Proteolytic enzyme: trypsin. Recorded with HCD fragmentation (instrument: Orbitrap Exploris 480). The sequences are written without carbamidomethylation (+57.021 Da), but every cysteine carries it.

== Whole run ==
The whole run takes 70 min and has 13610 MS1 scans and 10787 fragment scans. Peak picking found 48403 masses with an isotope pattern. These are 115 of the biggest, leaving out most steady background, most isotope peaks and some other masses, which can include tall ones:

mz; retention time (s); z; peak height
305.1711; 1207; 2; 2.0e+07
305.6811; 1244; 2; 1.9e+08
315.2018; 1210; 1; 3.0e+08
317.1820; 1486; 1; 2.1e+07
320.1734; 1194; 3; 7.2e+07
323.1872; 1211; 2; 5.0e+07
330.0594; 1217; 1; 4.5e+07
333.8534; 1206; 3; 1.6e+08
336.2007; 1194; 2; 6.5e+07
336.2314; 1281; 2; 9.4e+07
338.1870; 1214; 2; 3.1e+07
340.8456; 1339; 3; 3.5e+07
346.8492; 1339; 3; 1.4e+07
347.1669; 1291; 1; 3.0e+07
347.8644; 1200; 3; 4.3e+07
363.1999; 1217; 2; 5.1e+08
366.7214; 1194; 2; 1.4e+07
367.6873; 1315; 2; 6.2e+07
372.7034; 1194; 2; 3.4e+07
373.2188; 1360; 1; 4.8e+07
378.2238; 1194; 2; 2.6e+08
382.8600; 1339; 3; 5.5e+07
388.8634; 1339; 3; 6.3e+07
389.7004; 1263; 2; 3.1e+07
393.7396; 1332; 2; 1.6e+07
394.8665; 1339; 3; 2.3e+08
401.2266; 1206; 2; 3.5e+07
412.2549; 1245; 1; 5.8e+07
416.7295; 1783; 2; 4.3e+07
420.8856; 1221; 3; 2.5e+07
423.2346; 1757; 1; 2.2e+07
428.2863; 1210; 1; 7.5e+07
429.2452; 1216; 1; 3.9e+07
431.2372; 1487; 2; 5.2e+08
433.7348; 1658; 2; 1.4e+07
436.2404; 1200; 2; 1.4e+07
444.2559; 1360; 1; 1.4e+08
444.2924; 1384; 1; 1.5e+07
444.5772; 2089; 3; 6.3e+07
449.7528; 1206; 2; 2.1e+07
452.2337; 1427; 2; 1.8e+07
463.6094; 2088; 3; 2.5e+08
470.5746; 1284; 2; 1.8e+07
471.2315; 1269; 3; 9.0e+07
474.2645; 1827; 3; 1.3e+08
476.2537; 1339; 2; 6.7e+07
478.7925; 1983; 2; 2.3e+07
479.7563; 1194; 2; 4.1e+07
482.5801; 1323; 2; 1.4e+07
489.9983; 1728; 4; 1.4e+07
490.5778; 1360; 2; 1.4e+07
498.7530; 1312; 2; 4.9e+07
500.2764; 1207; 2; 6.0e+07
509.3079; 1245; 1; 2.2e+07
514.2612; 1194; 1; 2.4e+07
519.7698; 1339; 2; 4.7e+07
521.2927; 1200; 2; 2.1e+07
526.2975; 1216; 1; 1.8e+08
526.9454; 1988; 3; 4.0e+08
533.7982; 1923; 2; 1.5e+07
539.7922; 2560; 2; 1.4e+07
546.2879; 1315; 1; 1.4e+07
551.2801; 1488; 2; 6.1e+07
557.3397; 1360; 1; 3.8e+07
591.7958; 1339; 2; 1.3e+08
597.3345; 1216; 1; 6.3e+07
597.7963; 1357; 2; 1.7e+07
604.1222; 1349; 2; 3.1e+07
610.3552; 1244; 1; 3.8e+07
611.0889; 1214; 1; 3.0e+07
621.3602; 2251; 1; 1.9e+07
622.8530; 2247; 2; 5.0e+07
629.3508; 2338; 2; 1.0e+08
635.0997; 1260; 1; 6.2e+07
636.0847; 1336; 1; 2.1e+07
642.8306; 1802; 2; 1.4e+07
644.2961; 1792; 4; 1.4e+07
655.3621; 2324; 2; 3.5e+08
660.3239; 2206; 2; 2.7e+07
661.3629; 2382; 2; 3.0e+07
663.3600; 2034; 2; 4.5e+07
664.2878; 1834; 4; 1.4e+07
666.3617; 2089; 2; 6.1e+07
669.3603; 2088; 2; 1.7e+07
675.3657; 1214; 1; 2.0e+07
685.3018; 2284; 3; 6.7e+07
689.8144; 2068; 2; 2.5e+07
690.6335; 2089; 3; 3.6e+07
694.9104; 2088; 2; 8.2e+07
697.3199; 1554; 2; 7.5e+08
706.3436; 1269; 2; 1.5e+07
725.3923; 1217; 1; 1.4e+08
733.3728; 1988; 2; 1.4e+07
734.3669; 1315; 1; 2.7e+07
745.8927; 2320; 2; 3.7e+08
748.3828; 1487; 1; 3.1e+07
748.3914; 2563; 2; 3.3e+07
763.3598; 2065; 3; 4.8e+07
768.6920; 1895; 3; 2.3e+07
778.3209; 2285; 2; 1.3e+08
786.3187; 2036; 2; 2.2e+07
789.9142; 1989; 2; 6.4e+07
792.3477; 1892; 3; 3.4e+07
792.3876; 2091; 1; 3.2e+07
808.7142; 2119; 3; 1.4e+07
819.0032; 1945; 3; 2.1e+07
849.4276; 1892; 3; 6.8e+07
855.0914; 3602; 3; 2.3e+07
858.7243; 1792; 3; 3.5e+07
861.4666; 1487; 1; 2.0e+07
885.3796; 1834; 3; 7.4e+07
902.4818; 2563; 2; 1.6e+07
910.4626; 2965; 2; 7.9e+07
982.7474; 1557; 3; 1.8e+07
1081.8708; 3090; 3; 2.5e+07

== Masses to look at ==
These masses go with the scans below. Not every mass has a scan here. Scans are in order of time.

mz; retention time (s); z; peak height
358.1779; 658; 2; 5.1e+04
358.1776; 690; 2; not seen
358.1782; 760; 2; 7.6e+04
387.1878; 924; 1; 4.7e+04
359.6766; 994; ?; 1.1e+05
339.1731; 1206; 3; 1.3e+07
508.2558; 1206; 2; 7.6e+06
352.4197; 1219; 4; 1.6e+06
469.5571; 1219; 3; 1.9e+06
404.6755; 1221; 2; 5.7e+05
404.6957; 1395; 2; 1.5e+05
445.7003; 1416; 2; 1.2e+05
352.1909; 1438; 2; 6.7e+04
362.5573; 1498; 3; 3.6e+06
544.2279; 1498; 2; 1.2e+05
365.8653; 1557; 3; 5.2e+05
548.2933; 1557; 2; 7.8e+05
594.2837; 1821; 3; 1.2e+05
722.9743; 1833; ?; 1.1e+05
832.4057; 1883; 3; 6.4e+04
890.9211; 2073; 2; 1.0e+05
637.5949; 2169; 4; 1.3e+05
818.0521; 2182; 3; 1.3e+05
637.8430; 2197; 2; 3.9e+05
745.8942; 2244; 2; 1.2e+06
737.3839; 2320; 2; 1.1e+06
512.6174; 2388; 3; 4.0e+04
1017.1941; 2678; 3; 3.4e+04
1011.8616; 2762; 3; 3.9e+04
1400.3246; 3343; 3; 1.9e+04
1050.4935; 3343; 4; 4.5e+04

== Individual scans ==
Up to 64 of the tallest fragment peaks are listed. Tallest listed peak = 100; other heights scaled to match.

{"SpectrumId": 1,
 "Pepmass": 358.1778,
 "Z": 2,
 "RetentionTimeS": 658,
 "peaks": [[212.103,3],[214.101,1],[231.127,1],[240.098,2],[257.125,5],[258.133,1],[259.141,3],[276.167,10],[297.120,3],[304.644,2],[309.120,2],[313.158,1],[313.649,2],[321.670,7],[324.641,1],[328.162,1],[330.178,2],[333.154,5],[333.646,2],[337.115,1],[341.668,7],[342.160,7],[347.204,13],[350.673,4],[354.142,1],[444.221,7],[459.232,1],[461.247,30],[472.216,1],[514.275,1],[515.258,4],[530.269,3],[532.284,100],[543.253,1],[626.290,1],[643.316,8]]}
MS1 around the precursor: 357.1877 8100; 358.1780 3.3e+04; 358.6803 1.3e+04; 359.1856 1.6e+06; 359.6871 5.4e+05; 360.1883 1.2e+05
Identified fragments: none made
Match: unidentified

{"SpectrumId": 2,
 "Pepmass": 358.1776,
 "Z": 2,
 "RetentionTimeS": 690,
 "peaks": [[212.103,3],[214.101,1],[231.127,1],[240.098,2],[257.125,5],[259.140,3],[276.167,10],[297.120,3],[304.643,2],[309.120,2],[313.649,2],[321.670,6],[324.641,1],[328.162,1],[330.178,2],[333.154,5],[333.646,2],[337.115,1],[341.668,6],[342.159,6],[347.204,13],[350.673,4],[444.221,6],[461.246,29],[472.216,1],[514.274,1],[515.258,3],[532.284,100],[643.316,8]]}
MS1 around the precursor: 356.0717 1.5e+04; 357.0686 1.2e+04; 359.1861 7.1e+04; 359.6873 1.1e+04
Identified fragments: none made
Match: no reliable match

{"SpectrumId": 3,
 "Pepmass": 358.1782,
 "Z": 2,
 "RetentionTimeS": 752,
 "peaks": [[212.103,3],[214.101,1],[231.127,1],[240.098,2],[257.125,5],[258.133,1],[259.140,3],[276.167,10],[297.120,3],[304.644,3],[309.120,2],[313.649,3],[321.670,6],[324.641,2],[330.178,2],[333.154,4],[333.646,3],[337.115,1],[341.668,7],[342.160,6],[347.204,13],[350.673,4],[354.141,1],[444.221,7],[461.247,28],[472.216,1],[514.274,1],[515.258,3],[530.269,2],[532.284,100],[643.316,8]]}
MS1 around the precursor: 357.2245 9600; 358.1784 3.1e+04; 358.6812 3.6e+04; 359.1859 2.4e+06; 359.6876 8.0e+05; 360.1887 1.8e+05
Identified fragments: none made
Match: no reliable match

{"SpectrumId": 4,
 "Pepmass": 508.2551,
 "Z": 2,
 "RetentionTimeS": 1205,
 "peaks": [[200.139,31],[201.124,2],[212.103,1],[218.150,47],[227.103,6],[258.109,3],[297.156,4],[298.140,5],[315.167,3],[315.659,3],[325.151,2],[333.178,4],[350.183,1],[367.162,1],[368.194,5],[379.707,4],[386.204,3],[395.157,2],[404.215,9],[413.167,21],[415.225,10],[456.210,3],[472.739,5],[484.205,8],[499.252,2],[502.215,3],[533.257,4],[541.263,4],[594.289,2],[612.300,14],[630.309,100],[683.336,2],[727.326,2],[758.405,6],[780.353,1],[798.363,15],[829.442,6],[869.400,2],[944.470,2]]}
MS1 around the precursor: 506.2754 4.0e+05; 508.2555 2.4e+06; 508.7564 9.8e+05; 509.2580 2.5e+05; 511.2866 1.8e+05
Identified fragments: {"200.139": "y2-H2O", "201.124": "y2-NH3", "218.150": "y2", "227.103": "int PE", "258.109": "b3", "298.140": "b6-NH3++", "315.167": "y3-H2O", "315.659": "y6++", "333.178": "y3", "368.194": "b4-H2O", "379.707": "y7++", "386.204": "b4", "404.215": "y4", "413.167": "int PEAD", "415.225": "y8++", "472.739": "y9++", "484.205": "int PEADA", "499.252": "parent-H2O++", "533.257": "y5", "594.289": "b6-H2O", "612.300": "b6", "630.309": "y6", "683.336": "b7", "758.405": "y7", "780.353": "b8-H2O", "798.363": "b8", "829.442": "y8", "869.400": "b9", "944.470": "y9"}
Match: ADAKPEADAK
Probability correct: 99%
Competing matches: none

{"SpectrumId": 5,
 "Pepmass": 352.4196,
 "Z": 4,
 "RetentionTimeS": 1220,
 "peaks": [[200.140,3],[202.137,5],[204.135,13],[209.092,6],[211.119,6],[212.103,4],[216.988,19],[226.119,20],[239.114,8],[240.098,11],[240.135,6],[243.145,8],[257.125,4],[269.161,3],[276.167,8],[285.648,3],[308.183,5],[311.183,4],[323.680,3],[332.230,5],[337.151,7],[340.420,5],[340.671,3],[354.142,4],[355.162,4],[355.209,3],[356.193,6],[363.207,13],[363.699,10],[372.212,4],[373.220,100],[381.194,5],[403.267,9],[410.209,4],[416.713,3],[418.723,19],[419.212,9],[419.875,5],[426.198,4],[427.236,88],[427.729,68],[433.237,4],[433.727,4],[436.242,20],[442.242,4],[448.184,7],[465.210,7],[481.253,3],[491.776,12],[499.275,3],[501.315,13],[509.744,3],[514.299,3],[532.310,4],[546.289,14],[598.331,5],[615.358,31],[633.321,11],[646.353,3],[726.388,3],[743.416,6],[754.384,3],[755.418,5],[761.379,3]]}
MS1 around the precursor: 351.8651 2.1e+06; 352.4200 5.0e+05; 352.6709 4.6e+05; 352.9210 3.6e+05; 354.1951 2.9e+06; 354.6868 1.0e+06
Identified fragments: {"202.137": "y4++", "204.135": "y2", "323.680": "y6++", "332.230": "y3", "381.194": "y7++", "403.267": "y4", "416.713": "y8++", "509.744": "y10++", "514.299": "y5-H2O", "532.310": "y5", "646.353": "y6", "761.379": "y7"}
Match: MEKDAADNEAKGK
Probability correct: 90%
Competing matches: none

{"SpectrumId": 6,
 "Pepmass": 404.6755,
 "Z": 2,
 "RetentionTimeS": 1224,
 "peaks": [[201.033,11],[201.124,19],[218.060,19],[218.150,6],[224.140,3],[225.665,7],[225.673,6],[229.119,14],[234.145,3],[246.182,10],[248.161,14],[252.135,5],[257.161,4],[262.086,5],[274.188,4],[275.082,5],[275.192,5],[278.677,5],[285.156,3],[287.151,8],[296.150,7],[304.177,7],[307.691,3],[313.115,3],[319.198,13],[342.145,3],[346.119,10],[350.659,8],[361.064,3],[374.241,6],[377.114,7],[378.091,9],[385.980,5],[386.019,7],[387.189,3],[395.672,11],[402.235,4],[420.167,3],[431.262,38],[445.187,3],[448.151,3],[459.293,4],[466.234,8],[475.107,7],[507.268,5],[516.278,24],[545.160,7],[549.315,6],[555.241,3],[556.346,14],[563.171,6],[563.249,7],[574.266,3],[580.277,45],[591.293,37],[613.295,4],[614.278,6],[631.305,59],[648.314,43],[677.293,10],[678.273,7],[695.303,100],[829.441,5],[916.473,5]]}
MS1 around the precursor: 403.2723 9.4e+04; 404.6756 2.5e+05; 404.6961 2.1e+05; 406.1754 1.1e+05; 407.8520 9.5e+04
Identified fragments: {"218.060": "b2", "246.182": "y2", "275.082": "int GCG", "285.156": "int GGAV", "296.150": "y6++", "346.119": "int CGGA", "374.241": "y4", "378.091": "b3", "395.672": "parent-H2O++", "431.262": "y5", "545.160": "b6-H2O", "563.171": "b6", "574.266": "y6-NH3", "591.293": "y6", "648.314": "y7"}
Match: CGCGGAVK
Probability correct: 99%
Competing matches: none

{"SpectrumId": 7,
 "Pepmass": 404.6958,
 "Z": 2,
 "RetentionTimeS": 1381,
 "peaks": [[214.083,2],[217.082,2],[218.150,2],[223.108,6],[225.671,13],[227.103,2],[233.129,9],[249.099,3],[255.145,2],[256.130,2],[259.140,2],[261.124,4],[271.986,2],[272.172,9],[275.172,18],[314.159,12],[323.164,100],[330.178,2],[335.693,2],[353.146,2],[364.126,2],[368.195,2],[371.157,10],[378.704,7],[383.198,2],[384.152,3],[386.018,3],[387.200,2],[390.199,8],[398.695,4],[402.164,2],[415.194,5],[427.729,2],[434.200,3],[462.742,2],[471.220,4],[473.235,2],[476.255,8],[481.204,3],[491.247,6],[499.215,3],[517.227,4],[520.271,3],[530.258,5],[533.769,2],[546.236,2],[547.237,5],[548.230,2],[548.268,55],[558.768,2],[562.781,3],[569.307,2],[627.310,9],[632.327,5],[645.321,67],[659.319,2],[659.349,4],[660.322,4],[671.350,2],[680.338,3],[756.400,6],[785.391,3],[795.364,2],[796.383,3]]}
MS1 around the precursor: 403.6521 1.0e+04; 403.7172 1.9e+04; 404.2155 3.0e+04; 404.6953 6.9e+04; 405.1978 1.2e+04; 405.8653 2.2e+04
Identified fragments: {"217.082": "int TD", "218.150": "y2", "233.129": "a2", "256.130": "int PGT", "261.124": "b2", "275.172": "y3", "314.159": "y7-H2O++", "323.164": "y7++", "371.157": "int PGTD", "390.199": "y4", "473.235": "y5-H2O", "491.247": "y5", "499.215": "int PGTDGA", "530.258": "y6-H2O", "548.268": "y6", "627.310": "y7-H2O", "645.321": "y7"}
Match: YPGTDGAK
Probability correct: 99%
Competing matches: none

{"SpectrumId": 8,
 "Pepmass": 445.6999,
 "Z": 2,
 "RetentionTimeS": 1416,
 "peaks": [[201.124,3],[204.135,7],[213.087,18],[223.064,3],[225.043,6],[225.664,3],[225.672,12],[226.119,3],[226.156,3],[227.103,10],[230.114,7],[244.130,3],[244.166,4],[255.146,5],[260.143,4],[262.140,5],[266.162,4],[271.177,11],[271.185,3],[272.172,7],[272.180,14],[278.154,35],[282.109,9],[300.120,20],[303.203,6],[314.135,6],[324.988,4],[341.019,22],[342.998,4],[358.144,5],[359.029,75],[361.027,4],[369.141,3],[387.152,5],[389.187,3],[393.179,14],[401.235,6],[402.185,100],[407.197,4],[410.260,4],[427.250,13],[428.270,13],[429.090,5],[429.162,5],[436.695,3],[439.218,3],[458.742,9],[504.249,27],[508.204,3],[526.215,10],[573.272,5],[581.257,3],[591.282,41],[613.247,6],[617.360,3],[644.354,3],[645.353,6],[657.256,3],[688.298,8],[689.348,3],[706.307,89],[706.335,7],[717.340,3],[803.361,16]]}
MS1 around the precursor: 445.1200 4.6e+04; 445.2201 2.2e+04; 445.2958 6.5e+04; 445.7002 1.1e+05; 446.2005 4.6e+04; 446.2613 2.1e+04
Identified fragments: {"213.087": "int PD", "227.103": "int PE", "260.143": "y2-H2O", "278.154": "y2", "282.109": "b3-H2O", "300.120": "b3", "314.135": "int SPE", "358.144": "int PEM", "369.141": "b4-H2O", "387.152": "b4", "389.187": "y3-H2O", "393.179": "y7-H2O++", "402.185": "y7++", "407.197": "y3", "429.162": "int DSPE", "436.695": "parent-H2O++", "504.249": "y4", "526.215": "int PDSPE", "573.272": "y5-H2O", "591.282": "y5", "613.247": "b6", "657.256": "int PDSPEM", "688.298": "y6-H2O", "706.307": "y6", "803.361": "y7"}
Match: SPDSPEMK
Probability correct: 99%
Competing matches: none

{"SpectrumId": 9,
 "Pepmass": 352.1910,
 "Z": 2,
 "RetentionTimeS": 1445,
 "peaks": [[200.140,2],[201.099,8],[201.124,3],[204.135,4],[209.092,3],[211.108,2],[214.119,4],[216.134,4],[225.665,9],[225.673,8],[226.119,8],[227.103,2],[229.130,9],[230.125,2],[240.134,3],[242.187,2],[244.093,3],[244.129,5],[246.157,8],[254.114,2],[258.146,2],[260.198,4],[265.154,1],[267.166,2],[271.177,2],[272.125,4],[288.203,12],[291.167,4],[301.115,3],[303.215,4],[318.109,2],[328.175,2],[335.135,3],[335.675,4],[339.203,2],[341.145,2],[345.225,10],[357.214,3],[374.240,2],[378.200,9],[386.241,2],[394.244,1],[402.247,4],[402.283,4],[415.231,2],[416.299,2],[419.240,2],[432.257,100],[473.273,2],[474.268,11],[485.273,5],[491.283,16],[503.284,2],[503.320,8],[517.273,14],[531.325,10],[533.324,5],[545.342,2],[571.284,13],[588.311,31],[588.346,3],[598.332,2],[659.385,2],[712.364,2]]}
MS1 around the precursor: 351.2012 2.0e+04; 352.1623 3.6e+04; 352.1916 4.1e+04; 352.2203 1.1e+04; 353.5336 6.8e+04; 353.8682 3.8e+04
Identified fragments: {"229.130": "y2-NH3", "240.134": "int SVA-H2O", "244.129": "a3", "246.157": "y2", "254.114": "b3-H2O", "258.146": "int SVA", "272.125": "b3", "341.145": "b4-H2O", "345.225": "y3", "357.214": "int VSVA", "415.231": "y4-NH3", "432.257": "y4", "531.325": "y5", "588.346": "y6"}
Match: DGVSVAR
Probability correct: 90%
Competing matches: none

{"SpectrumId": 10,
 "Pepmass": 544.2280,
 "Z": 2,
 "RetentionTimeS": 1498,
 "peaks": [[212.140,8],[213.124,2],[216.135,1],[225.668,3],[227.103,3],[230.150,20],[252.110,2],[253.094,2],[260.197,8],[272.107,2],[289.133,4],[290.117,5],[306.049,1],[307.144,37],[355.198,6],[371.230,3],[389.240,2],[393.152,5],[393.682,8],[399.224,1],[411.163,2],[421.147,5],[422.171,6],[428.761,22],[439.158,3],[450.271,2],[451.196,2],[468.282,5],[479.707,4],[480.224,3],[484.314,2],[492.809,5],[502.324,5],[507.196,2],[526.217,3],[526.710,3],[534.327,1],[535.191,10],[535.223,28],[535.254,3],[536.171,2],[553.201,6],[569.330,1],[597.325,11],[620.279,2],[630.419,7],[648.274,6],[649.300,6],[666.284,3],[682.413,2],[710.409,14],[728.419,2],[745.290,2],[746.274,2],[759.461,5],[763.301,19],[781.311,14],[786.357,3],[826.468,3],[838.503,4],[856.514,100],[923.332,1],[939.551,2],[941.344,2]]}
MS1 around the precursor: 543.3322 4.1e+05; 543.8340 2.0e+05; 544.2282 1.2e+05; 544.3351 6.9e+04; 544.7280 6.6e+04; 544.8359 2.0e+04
Identified fragments: {"289.133": "y2-H2O", "290.117": "y2-NH3", "307.144": "y2", "393.682": "y6++", "411.163": "a4", "421.147": "b4-H2O", "422.171": "y3", "439.158": "b4", "451.196": "y7++", "479.707": "y8++", "480.224": "int DHNI", "535.191": "b5-H2O", "535.223": "parent-H2O++", "535.254": "y4", "536.171": "b5-NH3", "553.201": "b5", "648.274": "b6-H2O", "649.300": "y5", "666.284": "b6", "763.301": "b7-H2O", "781.311": "b7", "786.357": "y6", "923.332": "b8-H2O", "941.344": "b8"}
Match: EGDHNIDCK
Probability correct: 99%
Competing matches: none

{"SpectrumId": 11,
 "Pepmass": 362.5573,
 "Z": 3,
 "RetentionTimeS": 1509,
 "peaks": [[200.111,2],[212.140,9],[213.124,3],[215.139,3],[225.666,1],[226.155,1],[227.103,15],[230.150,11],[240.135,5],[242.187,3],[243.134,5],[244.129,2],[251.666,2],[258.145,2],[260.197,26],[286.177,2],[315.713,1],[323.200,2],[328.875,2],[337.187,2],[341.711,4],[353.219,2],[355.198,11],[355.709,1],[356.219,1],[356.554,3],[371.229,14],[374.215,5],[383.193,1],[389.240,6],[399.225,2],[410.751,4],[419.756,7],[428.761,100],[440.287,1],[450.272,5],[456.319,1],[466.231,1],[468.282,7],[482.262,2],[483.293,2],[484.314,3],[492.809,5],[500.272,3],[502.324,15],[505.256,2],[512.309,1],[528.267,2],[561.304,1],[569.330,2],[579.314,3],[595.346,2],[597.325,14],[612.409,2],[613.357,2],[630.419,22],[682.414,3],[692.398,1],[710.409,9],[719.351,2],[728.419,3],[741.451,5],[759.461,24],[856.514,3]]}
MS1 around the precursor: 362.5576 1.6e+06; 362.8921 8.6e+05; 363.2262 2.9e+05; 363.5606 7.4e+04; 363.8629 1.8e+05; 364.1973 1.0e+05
Identified fragments: {"212.140": "b2-H2O", "213.124": "b2-NH3", "215.139": "int LE-CO", "226.155": "int KP", "227.103": "int PE", "230.150": "b2", "240.135": "int EK-H2O", "242.187": "y2-H2O", "243.134": "int LE", "251.666": "y4++", "258.145": "int EK", "260.197": "y2", "286.177": "y7+++", "315.713": "y5++", "328.875": "y8+++", "337.187": "int KPE-H2O", "355.198": "int KPE", "356.219": "int LEL", "356.554": "parent-H2O+++", "371.229": "y3-H2O", "389.240": "y3", "419.756": "y7-H2O++", "428.761": "y7++", "468.282": "int PEKL", "483.293": "int KPEK", "484.314": "y4-H2O", "492.809": "y8++", "500.272": "int EKLE", "502.324": "y4", "597.325": "int PEKLE", "612.409": "y5-H2O", "630.419": "y5", "710.409": "int PEKLEL", "741.451": "y6-H2O", "759.461": "y6", "856.514": "y7"}
Match: TKPEKLELK
Probability correct: 99%
Competing matches: none

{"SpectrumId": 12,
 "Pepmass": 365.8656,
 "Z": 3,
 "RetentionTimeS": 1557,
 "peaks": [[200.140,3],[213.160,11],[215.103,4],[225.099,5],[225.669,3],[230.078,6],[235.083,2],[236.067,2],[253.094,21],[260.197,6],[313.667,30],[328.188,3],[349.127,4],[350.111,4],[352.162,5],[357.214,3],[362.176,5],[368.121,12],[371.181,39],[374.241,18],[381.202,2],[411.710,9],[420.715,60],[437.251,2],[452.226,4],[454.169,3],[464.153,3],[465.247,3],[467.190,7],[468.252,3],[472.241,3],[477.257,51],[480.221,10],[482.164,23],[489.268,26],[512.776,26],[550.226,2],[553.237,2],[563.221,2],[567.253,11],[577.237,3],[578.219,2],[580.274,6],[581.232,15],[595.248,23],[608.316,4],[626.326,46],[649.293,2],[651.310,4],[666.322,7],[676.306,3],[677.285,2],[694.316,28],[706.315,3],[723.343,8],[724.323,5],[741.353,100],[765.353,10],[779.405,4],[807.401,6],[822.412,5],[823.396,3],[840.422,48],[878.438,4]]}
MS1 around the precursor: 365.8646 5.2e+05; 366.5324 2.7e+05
Identified fragments: {"213.160": "int LV", "215.103": "int VD", "225.099": "int DH-CO", "230.078": "int DN", "253.094": "int DH", "260.197": "y2", "313.667": "y5++", "328.188": "int LVD", "352.162": "int VDH", "357.214": "y3-NH3", "362.176": "y6-H2O++", "368.121": "int DHD", "371.181": "y6++", "374.241": "y3", "411.710": "y7-H2O++", "420.715": "y7++", "465.247": "int LVDH", "467.190": "int VDHD", "468.252": "y8-H2O++", "472.241": "y4-NH3", "477.257": "y8++", "480.221": "int HDNI", "482.164": "int DHDN", "489.268": "y4", "512.776": "y9++", "608.316": "y5-H2O", "626.326": "y5", "723.343": "y6-H2O", "724.323": "y6-NH3", "741.353": "y6", "822.412": "y7-H2O", "823.396": "y7-NH3", "840.422": "y7"}
Match: AALVDHDNIK
Probability correct: 99%
Competing matches: none

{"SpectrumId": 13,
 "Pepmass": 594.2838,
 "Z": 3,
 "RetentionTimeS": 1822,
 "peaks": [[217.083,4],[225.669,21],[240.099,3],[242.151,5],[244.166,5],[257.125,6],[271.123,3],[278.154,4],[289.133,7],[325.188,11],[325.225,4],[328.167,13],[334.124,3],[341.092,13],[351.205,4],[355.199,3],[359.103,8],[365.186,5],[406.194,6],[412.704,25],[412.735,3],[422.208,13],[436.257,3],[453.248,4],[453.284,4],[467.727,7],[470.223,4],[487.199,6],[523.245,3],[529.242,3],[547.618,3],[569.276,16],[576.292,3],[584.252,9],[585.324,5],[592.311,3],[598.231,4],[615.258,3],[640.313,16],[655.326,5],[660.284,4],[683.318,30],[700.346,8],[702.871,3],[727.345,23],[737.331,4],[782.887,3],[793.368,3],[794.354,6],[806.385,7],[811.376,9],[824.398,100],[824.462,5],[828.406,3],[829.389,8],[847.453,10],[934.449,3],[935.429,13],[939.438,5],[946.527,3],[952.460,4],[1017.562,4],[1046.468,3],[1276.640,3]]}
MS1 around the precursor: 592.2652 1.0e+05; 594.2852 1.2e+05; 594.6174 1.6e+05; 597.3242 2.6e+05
Identified fragments: {"217.083": "b2", "257.125": "int QQ", "278.154": "y2", "289.133": "int CK", "325.188": "int PVQ", "325.225": "int KPV", "359.103": "b3-H2O", "365.186": "y3", "406.194": "b7-H2O++", "412.704": "y8++", "422.208": "y4", "453.248": "int PVQQ", "453.284": "int KPVQ", "467.727": "y9-H2O++", "470.223": "b8-H2O++", "487.199": "b4-H2O", "569.276": "y5", "584.252": "b5-H2O", "640.313": "y6", "683.318": "b6-H2O", "702.871": "y13++", "727.345": "y7", "782.887": "y14++", "806.385": "y8-H2O", "811.376": "b7-H2O", "824.398": "y8", "829.389": "b7", "934.449": "y9-H2O", "935.429": "y9-NH3", "939.438": "b8-H2O", "952.460": "y9", "1276.640": "y12"}
Match: ESCKPVQQPSAFGSMK
Probability correct: 99%
Competing matches: none

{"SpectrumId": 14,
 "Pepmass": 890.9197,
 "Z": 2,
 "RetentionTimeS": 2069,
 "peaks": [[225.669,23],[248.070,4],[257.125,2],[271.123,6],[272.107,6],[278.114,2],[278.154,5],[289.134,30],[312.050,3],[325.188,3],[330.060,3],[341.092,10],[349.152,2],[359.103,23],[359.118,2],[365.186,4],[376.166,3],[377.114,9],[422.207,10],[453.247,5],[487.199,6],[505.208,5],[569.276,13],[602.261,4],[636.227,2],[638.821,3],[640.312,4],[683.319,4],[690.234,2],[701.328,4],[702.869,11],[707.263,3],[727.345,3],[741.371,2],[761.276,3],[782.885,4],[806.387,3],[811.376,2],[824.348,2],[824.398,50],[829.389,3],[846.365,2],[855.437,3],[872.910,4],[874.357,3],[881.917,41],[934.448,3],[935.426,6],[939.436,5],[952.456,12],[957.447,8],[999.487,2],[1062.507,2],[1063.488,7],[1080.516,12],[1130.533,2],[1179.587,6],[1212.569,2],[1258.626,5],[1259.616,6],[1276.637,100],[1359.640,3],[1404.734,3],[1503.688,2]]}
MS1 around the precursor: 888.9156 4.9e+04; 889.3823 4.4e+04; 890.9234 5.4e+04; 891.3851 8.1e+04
Same neutral mass as scan 13, at another charge, but 4 min later. Recurring here: scan 13's y5, y6, y7, y8, y9, y12, y13++ and y14++.
Identified fragments: {"248.070": "int SC", "257.125": "int QQ", "278.154": "y2", "289.134": "int CK", "325.188": "int PVQ", "359.103": "b3-H2O", "365.186": "y3", "376.166": "int SCK", "377.114": "b3", "422.207": "y4", "453.247": "int PVQQ", "487.199": "b4-H2O", "505.208": "b4", "569.276": "y5", "602.261": "b5", "638.821": "y12++", "640.312": "y6", "683.319": "b6-H2O", "701.328": "b6", "702.869": "y13++", "727.345": "y7", "782.885": "y14++", "806.387": "y8-H2O", "811.376": "b7-H2O", "824.398": "y8", "829.389": "b7", "881.917": "parent-H2O++", "934.448": "y9-H2O", "935.426": "y9-NH3", "939.436": "b8-H2O", "952.456": "y9", "957.447": "b8", "1062.507": "y10-H2O", "1063.488": "y10-NH3", "1080.516": "y10", "1179.587": "y11", "1212.569": "b11", "1258.626": "y12-H2O", "1259.616": "y12-NH3", "1276.637": "y12", "1359.640": "b12", "1404.734": "y13", "1503.688": "b14"}
Match: ESCKPVQQPSAFGSMK
Probability correct: 99%
Competing matches: none

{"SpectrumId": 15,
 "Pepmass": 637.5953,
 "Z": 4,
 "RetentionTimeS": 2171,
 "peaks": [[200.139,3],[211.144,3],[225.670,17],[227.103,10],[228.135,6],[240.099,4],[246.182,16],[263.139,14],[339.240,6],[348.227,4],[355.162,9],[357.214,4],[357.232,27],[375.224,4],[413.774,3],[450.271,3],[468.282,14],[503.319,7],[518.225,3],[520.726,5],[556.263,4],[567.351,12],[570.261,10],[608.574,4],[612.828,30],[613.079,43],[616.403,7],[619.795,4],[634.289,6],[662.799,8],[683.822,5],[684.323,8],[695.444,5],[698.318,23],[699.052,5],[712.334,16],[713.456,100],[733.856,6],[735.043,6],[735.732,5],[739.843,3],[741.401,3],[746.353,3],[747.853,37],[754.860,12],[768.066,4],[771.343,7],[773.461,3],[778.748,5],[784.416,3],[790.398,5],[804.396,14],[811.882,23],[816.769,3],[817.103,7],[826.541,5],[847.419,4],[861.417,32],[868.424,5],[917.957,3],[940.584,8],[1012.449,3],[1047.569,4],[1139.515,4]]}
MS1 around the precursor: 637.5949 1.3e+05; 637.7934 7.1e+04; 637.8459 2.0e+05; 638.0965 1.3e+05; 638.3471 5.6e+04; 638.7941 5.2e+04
Identified fragments: {"200.139": "int VQ-CO", "211.144": "int IP", "227.103": "int PE", "228.135": "int VQ", "246.182": "y2", "339.240": "int PLK", "348.227": "y6-H2O++", "355.162": "int PEQ", "357.214": "y3-H2O", "357.232": "y6++", "375.224": "y3", "413.774": "y7++", "468.282": "int PLKE", "503.319": "y4", "518.225": "int PEQY", "567.351": "int PLKEV", "570.261": "b9++", "612.828": "y21++++", "613.079": "y21++++ M+1", "616.403": "y5", "619.795": "b10++", "683.822": "b11++", "684.323": "b11++ M+1", "695.444": "y6-H2O", "712.334": "b12++", "713.456": "y6", "741.401": "y19+++", "747.853": "b13++", "768.066": "b20+++", "773.461": "y14++", "784.416": "y20+++", "804.396": "b14++", "816.769": "y21+++", "817.103": "y21+++ M+1", "826.541": "y7", "861.417": "b15++", "917.957": "b16++", "940.584": "y8", "1047.569": "y18++", "1139.515": "b9"}
Match: VPEQYQQEHVQGAINIPLKEVK
Probability correct: 99%
Competing matches: none

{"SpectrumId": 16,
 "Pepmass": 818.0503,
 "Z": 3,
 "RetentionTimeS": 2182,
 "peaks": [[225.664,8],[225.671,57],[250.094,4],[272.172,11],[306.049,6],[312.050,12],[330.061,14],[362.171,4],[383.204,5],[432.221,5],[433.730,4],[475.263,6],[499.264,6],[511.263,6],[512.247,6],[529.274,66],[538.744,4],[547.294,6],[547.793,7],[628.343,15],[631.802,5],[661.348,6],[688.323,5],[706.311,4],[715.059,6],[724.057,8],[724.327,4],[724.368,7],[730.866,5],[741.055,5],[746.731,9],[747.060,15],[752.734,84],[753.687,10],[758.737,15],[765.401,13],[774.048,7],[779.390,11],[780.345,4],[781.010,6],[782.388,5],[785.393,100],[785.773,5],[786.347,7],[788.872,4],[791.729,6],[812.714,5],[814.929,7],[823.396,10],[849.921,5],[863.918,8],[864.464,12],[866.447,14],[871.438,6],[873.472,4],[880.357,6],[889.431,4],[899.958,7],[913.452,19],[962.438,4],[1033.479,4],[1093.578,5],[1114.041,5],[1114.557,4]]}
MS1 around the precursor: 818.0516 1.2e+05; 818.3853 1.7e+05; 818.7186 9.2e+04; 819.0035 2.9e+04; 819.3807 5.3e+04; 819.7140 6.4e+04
Identified fragments: {"383.204": "y8++", "432.221": "y5", "433.730": "y9++", "499.264": "b4", "512.247": "y6-NH3", "529.274": "y6", "547.294": "y11++", "547.793": "y11++ M+1", "628.343": "y7", "661.348": "y13++", "688.323": "b12-H3PO4++", "724.368": "y15-H3PO4++", "765.401": "y8", "785.393": "parent-H3PO4+++", "863.918": "b15-H3PO4++", "866.447": "y9", "889.431": "b7-H2O", "913.452": "b16-H3PO4++", "962.438": "b16++", "1033.479": "b9-H3PO4", "1093.578": "y11"}
Match: DRVQS[Phospho]KIGS[Phospho]LDNITHVPGGGNK
Probability correct: 90%
Competing matches: none

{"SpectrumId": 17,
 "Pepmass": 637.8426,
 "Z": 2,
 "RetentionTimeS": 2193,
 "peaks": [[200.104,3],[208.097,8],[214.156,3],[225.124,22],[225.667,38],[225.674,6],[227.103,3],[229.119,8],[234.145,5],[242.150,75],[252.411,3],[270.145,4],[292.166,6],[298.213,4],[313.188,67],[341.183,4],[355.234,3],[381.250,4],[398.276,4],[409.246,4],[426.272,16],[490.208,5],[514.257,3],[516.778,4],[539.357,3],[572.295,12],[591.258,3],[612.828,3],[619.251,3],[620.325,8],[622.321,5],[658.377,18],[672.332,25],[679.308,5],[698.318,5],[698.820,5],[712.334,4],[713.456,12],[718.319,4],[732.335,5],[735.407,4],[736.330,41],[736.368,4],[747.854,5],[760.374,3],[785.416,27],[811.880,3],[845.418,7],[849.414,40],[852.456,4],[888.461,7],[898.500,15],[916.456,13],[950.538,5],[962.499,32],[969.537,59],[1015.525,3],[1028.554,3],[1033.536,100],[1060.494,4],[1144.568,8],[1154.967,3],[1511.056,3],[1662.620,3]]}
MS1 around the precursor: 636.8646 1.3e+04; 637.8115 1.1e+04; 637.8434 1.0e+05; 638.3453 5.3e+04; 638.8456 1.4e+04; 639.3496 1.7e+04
Identified fragments: {"200.104": "int QA", "214.156": "a2", "225.124": "b2-NH3", "229.119": "y2-H2O", "242.150": "b2", "298.213": "int ALL", "313.188": "b3", "355.234": "int ALLG", "398.276": "a4", "409.246": "b4-NH3", "426.272": "b4", "490.208": "int GRM[Oxidation]E", "539.357": "b5", "572.295": "y10-H2O++", "672.332": "y6-CH4SO", "679.308": "y5", "718.319": "y6-H2O", "736.330": "y6", "785.416": "y7-CH4SO", "849.414": "y7", "898.500": "y8-CH4SO", "962.499": "y8", "969.537": "y9-CH4SO", "1015.525": "y9-H2O", "1028.554": "b9", "1033.536": "y9", "1144.568": "y10-NH3"}
Match: LQALLGRM[Oxidation]EEV
Probability correct: 99%
Competing matches: none

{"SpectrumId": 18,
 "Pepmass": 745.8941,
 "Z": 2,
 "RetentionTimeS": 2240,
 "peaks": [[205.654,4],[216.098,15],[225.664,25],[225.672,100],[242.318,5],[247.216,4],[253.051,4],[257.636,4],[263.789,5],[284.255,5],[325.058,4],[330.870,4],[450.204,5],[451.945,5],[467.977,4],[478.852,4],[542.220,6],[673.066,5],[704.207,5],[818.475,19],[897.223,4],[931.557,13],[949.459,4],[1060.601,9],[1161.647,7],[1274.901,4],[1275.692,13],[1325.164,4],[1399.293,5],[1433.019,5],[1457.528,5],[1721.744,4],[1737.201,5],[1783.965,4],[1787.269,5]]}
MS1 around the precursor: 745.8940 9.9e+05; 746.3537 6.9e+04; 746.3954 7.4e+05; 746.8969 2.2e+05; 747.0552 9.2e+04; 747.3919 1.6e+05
Identified fragments: {"216.098": "b2", "542.220": "b5-H2O", "818.475": "y8", "931.557": "y9", "1060.601": "y10", "1161.647": "y11", "1275.692": "y12"}
Match: SQNTELASTASLLR
Probability correct: 90%
Competing matches: none

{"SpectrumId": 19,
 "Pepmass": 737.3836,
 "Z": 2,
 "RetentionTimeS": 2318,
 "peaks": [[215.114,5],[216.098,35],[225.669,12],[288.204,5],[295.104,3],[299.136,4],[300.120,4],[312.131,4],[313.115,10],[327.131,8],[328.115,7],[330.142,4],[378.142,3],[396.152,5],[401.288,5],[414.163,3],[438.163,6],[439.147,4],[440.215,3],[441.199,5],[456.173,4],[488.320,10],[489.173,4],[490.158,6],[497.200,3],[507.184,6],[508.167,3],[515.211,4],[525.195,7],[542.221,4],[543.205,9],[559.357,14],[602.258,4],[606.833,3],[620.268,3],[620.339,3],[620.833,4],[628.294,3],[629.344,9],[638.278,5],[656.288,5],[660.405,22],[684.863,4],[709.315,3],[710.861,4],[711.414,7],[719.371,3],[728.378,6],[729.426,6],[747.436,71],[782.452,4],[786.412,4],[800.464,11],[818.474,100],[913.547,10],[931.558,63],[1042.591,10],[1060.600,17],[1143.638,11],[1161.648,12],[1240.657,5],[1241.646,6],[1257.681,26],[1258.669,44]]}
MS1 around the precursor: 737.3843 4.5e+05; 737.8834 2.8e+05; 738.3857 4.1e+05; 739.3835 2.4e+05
Compared with scan 18, this peptide measures about 17.02 Da lighter. The peaks in common include that scan's b2, y8, y9, y10 and y11. Shifted by that mass: scan 18's y12 to 1258.669.
Identified fragments: {"216.098": "b2", "288.204": "y2", "295.104": "b3-H2O", "313.115": "b3", "327.131": "int QN[Ammonia-loss]T", "328.115": "int N[Ammonia-loss]TE", "396.152": "b4-H2O", "401.288": "y3", "414.163": "b4", "441.199": "int N[Ammonia-loss]TEL", "456.173": "int QN[Ammonia-loss]TE", "488.320": "y4", "515.211": "a5", "525.195": "b5-H2O", "543.205": "b5", "559.357": "y5", "620.833": "y12-H2O++", "628.294": "a6", "638.278": "b6-H2O", "656.288": "b6", "660.405": "y6", "684.863": "y13-H2O++", "709.315": "b7-H2O", "728.378": "parent-H2O++", "729.426": "y7-H2O", "747.436": "y7", "800.464": "y8-H2O", "818.474": "y8", "913.547": "y9-H2O", "931.558": "y9", "1042.591": "y10-H2O", "1060.600": "y10", "1143.638": "y11-H2O", "1161.648": "y11", "1240.657": "y12-H2O", "1241.646": "y12-NH3", "1258.669": "y12"}
Match: SQN[Ammonia-loss]TELASTASLLR
Probability correct: 75%
Competing matches: none

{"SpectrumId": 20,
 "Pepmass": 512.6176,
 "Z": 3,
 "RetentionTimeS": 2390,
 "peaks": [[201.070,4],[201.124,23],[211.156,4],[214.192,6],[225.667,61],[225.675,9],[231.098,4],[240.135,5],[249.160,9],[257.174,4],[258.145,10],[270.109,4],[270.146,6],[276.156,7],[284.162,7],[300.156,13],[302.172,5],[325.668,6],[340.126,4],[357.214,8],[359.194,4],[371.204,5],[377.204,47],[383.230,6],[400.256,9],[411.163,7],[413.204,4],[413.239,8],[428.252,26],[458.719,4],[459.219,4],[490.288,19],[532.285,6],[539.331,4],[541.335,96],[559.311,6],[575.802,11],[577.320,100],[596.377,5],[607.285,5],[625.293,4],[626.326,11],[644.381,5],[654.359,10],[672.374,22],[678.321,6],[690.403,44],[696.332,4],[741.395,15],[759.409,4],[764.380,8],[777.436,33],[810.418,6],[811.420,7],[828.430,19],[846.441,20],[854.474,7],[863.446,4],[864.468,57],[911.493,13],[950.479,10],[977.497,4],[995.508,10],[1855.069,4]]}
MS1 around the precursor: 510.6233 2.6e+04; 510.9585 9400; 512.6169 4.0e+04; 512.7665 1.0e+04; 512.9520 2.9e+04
Identified fragments: {"201.124": "int SL", "214.192": "a2", "231.098": "int TE", "258.145": "y2-H2O", "276.156": "y2", "284.162": "int SIT-H2O", "300.156": "int IDA", "302.172": "int SIT", "357.214": "b3", "359.194": "y3-H2O", "371.204": "b7-H2O++", "377.204": "y3", "400.256": "a4", "413.239": "int IDAI", "428.252": "b4", "490.288": "y4", "541.335": "b5", "559.311": "y5-H2O", "577.320": "y5", "644.381": "a6", "654.359": "b6-H2O", "672.374": "b6", "690.403": "y6", "741.395": "b7-H2O", "759.409": "b7", "777.436": "y7", "828.430": "b8-H2O", "846.441": "b8", "864.468": "y8", "977.497": "y9-H2O", "995.508": "y9"}
Match: KIDAIMSSLSITEK
Probability correct: 99%
Competing matches: none

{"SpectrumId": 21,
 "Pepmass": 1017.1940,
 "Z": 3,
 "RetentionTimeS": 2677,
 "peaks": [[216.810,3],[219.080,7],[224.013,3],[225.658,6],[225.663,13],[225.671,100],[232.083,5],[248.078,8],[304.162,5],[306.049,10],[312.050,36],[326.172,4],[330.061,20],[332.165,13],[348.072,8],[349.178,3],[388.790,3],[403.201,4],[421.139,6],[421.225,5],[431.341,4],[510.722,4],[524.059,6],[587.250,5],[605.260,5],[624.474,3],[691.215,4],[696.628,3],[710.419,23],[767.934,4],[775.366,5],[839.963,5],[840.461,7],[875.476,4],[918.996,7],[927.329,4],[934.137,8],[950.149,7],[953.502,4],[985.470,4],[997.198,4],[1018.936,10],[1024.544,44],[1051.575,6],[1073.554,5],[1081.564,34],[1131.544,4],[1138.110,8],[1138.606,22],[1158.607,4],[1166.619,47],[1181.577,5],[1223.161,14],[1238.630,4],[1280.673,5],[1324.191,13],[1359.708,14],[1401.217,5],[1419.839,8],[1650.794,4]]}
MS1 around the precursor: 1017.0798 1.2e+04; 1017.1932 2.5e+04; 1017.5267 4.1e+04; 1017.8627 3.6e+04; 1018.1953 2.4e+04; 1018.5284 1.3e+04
Identified fragments: {"219.080": "int M[Oxidation]A", "304.162": "y2", "332.165": "b3", "403.201": "b4", "421.139": "int M[Oxidation]ASD", "421.225": "y7++", "587.250": "b6-H2O", "605.260": "b6", "710.419": "y12++", "767.934": "y13++", "775.366": "b8", "839.963": "y15++", "840.461": "y15++ M+1", "875.476": "y16++", "918.996": "y17++", "985.470": "b10-NH3", "1024.544": "y19++", "1051.575": "y9", "1081.564": "y20++", "1138.110": "y21++", "1166.619": "y22++", "1223.161": "y23++", "1280.673": "y24++", "1324.191": "y25++", "1359.708": "y26++", "1419.839": "y12"}
Match: AIM[Oxidation]ASDLGLNPNSAGSDIRVPLPPLTEER
Probability correct: 99%
Competing matches: none

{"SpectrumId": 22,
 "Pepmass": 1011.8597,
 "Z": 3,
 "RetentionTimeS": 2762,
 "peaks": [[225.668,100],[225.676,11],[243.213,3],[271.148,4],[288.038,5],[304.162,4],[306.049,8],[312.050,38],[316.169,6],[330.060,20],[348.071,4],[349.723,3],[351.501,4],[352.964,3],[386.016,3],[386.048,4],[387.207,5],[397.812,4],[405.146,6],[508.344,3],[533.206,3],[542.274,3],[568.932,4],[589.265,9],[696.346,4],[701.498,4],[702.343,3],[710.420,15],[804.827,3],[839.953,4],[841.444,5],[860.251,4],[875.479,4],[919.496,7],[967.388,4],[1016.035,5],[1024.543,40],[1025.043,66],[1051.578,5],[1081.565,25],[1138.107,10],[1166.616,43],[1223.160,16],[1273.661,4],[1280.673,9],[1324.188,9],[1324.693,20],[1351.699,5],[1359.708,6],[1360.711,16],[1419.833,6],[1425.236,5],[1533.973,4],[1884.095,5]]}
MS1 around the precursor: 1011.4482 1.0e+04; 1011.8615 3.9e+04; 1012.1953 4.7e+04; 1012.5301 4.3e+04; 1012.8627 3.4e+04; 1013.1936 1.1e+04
Against scan 21, the neutral mass is about 16.00 Da lighter. The peaks in common include scan 21's y19++, y20++, y21++, y22++, y23++, y24++, y25++ and y26++. Moved by the same mass: scan 21's b3 to 316.169, b4 to 387.207, b6 to 589.265.
Identified fragments: {"304.162": "y2", "316.169": "b3", "387.207": "b4", "405.146": "int MASD", "589.265": "b6", "702.343": "b7", "710.420": "y12++", "839.953": "y15++", "841.444": "y7", "875.479": "y16++", "1016.035": "y19-NH3++", "1024.543": "y19++", "1025.043": "y19++ M+1", "1051.578": "y9", "1081.565": "y20++", "1138.107": "y21++", "1166.616": "y22++", "1223.160": "y23++", "1280.673": "y24++", "1324.188": "y25++", "1324.693": "y25++ M+1", "1359.708": "y26++", "1419.833": "y12", "1425.236": "y27++"}
Match: AIMASDLGLNPNSAGSDIRVPLPPLTEER
Probability correct: 99%
Competing matches: none

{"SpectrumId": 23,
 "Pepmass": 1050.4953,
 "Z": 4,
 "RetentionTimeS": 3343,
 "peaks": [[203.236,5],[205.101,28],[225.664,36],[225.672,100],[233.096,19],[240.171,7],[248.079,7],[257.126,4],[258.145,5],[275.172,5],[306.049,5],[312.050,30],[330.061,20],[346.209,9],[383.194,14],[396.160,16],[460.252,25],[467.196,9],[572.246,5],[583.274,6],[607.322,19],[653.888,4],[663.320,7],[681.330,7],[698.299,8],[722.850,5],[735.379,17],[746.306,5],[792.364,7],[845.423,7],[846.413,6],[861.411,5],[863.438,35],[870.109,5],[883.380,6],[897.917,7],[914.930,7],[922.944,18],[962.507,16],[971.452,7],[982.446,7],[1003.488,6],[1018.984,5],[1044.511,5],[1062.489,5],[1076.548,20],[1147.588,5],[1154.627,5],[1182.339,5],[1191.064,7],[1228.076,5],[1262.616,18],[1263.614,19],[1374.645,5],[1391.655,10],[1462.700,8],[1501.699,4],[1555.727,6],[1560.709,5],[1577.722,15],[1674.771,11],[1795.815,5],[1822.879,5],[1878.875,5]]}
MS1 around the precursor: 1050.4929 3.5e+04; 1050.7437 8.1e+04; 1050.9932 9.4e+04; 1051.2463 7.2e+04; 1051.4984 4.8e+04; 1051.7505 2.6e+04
Identified fragments: {"205.101": "a2", "233.096": "b2", "257.126": "int QQ", "258.145": "y2-NH3", "275.172": "y2", "346.209": "y3", "383.194": "int PGID", "396.160": "b3", "460.252": "y4", "467.196": "b4", "583.274": "int PGIDAE", "607.322": "y5", "663.320": "b6-H2O", "681.330": "b6", "722.850": "y13-H2O++", "735.379": "y6", "792.364": "b7-H2O", "846.413": "y7-NH3", "863.438": "y7", "897.917": "b16++", "922.944": "y17++", "962.507": "y8", "971.452": "b17++", "1018.984": "b18-H2O++", "1076.548": "y9", "1147.588": "y10", "1262.616": "y11", "1263.614": "y11 M+1", "1391.655": "y12", "1462.700": "y13", "1560.709": "y14-NH3", "1577.722": "y14"}
Match: TMYATLEEAIDAAREEFLADNPGIDAEDANVQQFNAQK
Probability correct: 99%
Competing matches: none

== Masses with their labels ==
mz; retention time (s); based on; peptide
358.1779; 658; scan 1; unknown
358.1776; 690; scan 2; unknown
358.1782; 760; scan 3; unknown
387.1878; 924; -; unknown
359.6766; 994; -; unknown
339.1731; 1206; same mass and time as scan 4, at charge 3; ADAKPEADAK
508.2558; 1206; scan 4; ADAKPEADAK
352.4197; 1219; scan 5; MEKDAADNEAKGK
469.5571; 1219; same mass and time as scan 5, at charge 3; MEKDAADNEAKGK
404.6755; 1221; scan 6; CGCGGAVK
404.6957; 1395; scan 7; YPGTDGAK
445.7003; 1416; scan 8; SPDSPEMK
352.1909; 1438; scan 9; DGVSVAR
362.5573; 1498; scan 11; TKPEKLELK
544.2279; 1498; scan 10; EGDHNIDCK
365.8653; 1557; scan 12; AALVDHDNIK
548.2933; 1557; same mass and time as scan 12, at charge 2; AALVDHDNIK
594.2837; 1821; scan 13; ESCKPVQQPSAFGSMK
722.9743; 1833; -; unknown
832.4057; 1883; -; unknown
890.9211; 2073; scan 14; ESCKPVQQPSAFGSMK
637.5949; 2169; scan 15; VPEQYQQEHVQGAINIPLKEVK
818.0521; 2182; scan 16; DRVQS[Phospho]KIGS[Phospho]LDNITHVPGGGNK
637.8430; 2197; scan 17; LQALLGRM[Oxidation]EEV
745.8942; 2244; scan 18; SQNTELASTASLLR
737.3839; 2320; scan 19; SQN[Ammonia-loss]TELASTASLLR (uncertain)
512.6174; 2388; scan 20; KIDAIMSSLSITEK
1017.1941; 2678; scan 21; AIM[Oxidation]ASDLGLNPNSAGSDIRVPLPPLTEER
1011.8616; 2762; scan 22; AIMASDLGLNPNSAGSDIRVPLPPLTEER
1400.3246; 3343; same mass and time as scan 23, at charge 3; TMYATLEEAIDAAREEFLADNPGIDAEDANVQQFNAQK
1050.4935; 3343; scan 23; TMYATLEEAIDAAREEFLADNPGIDAEDANVQQFNAQK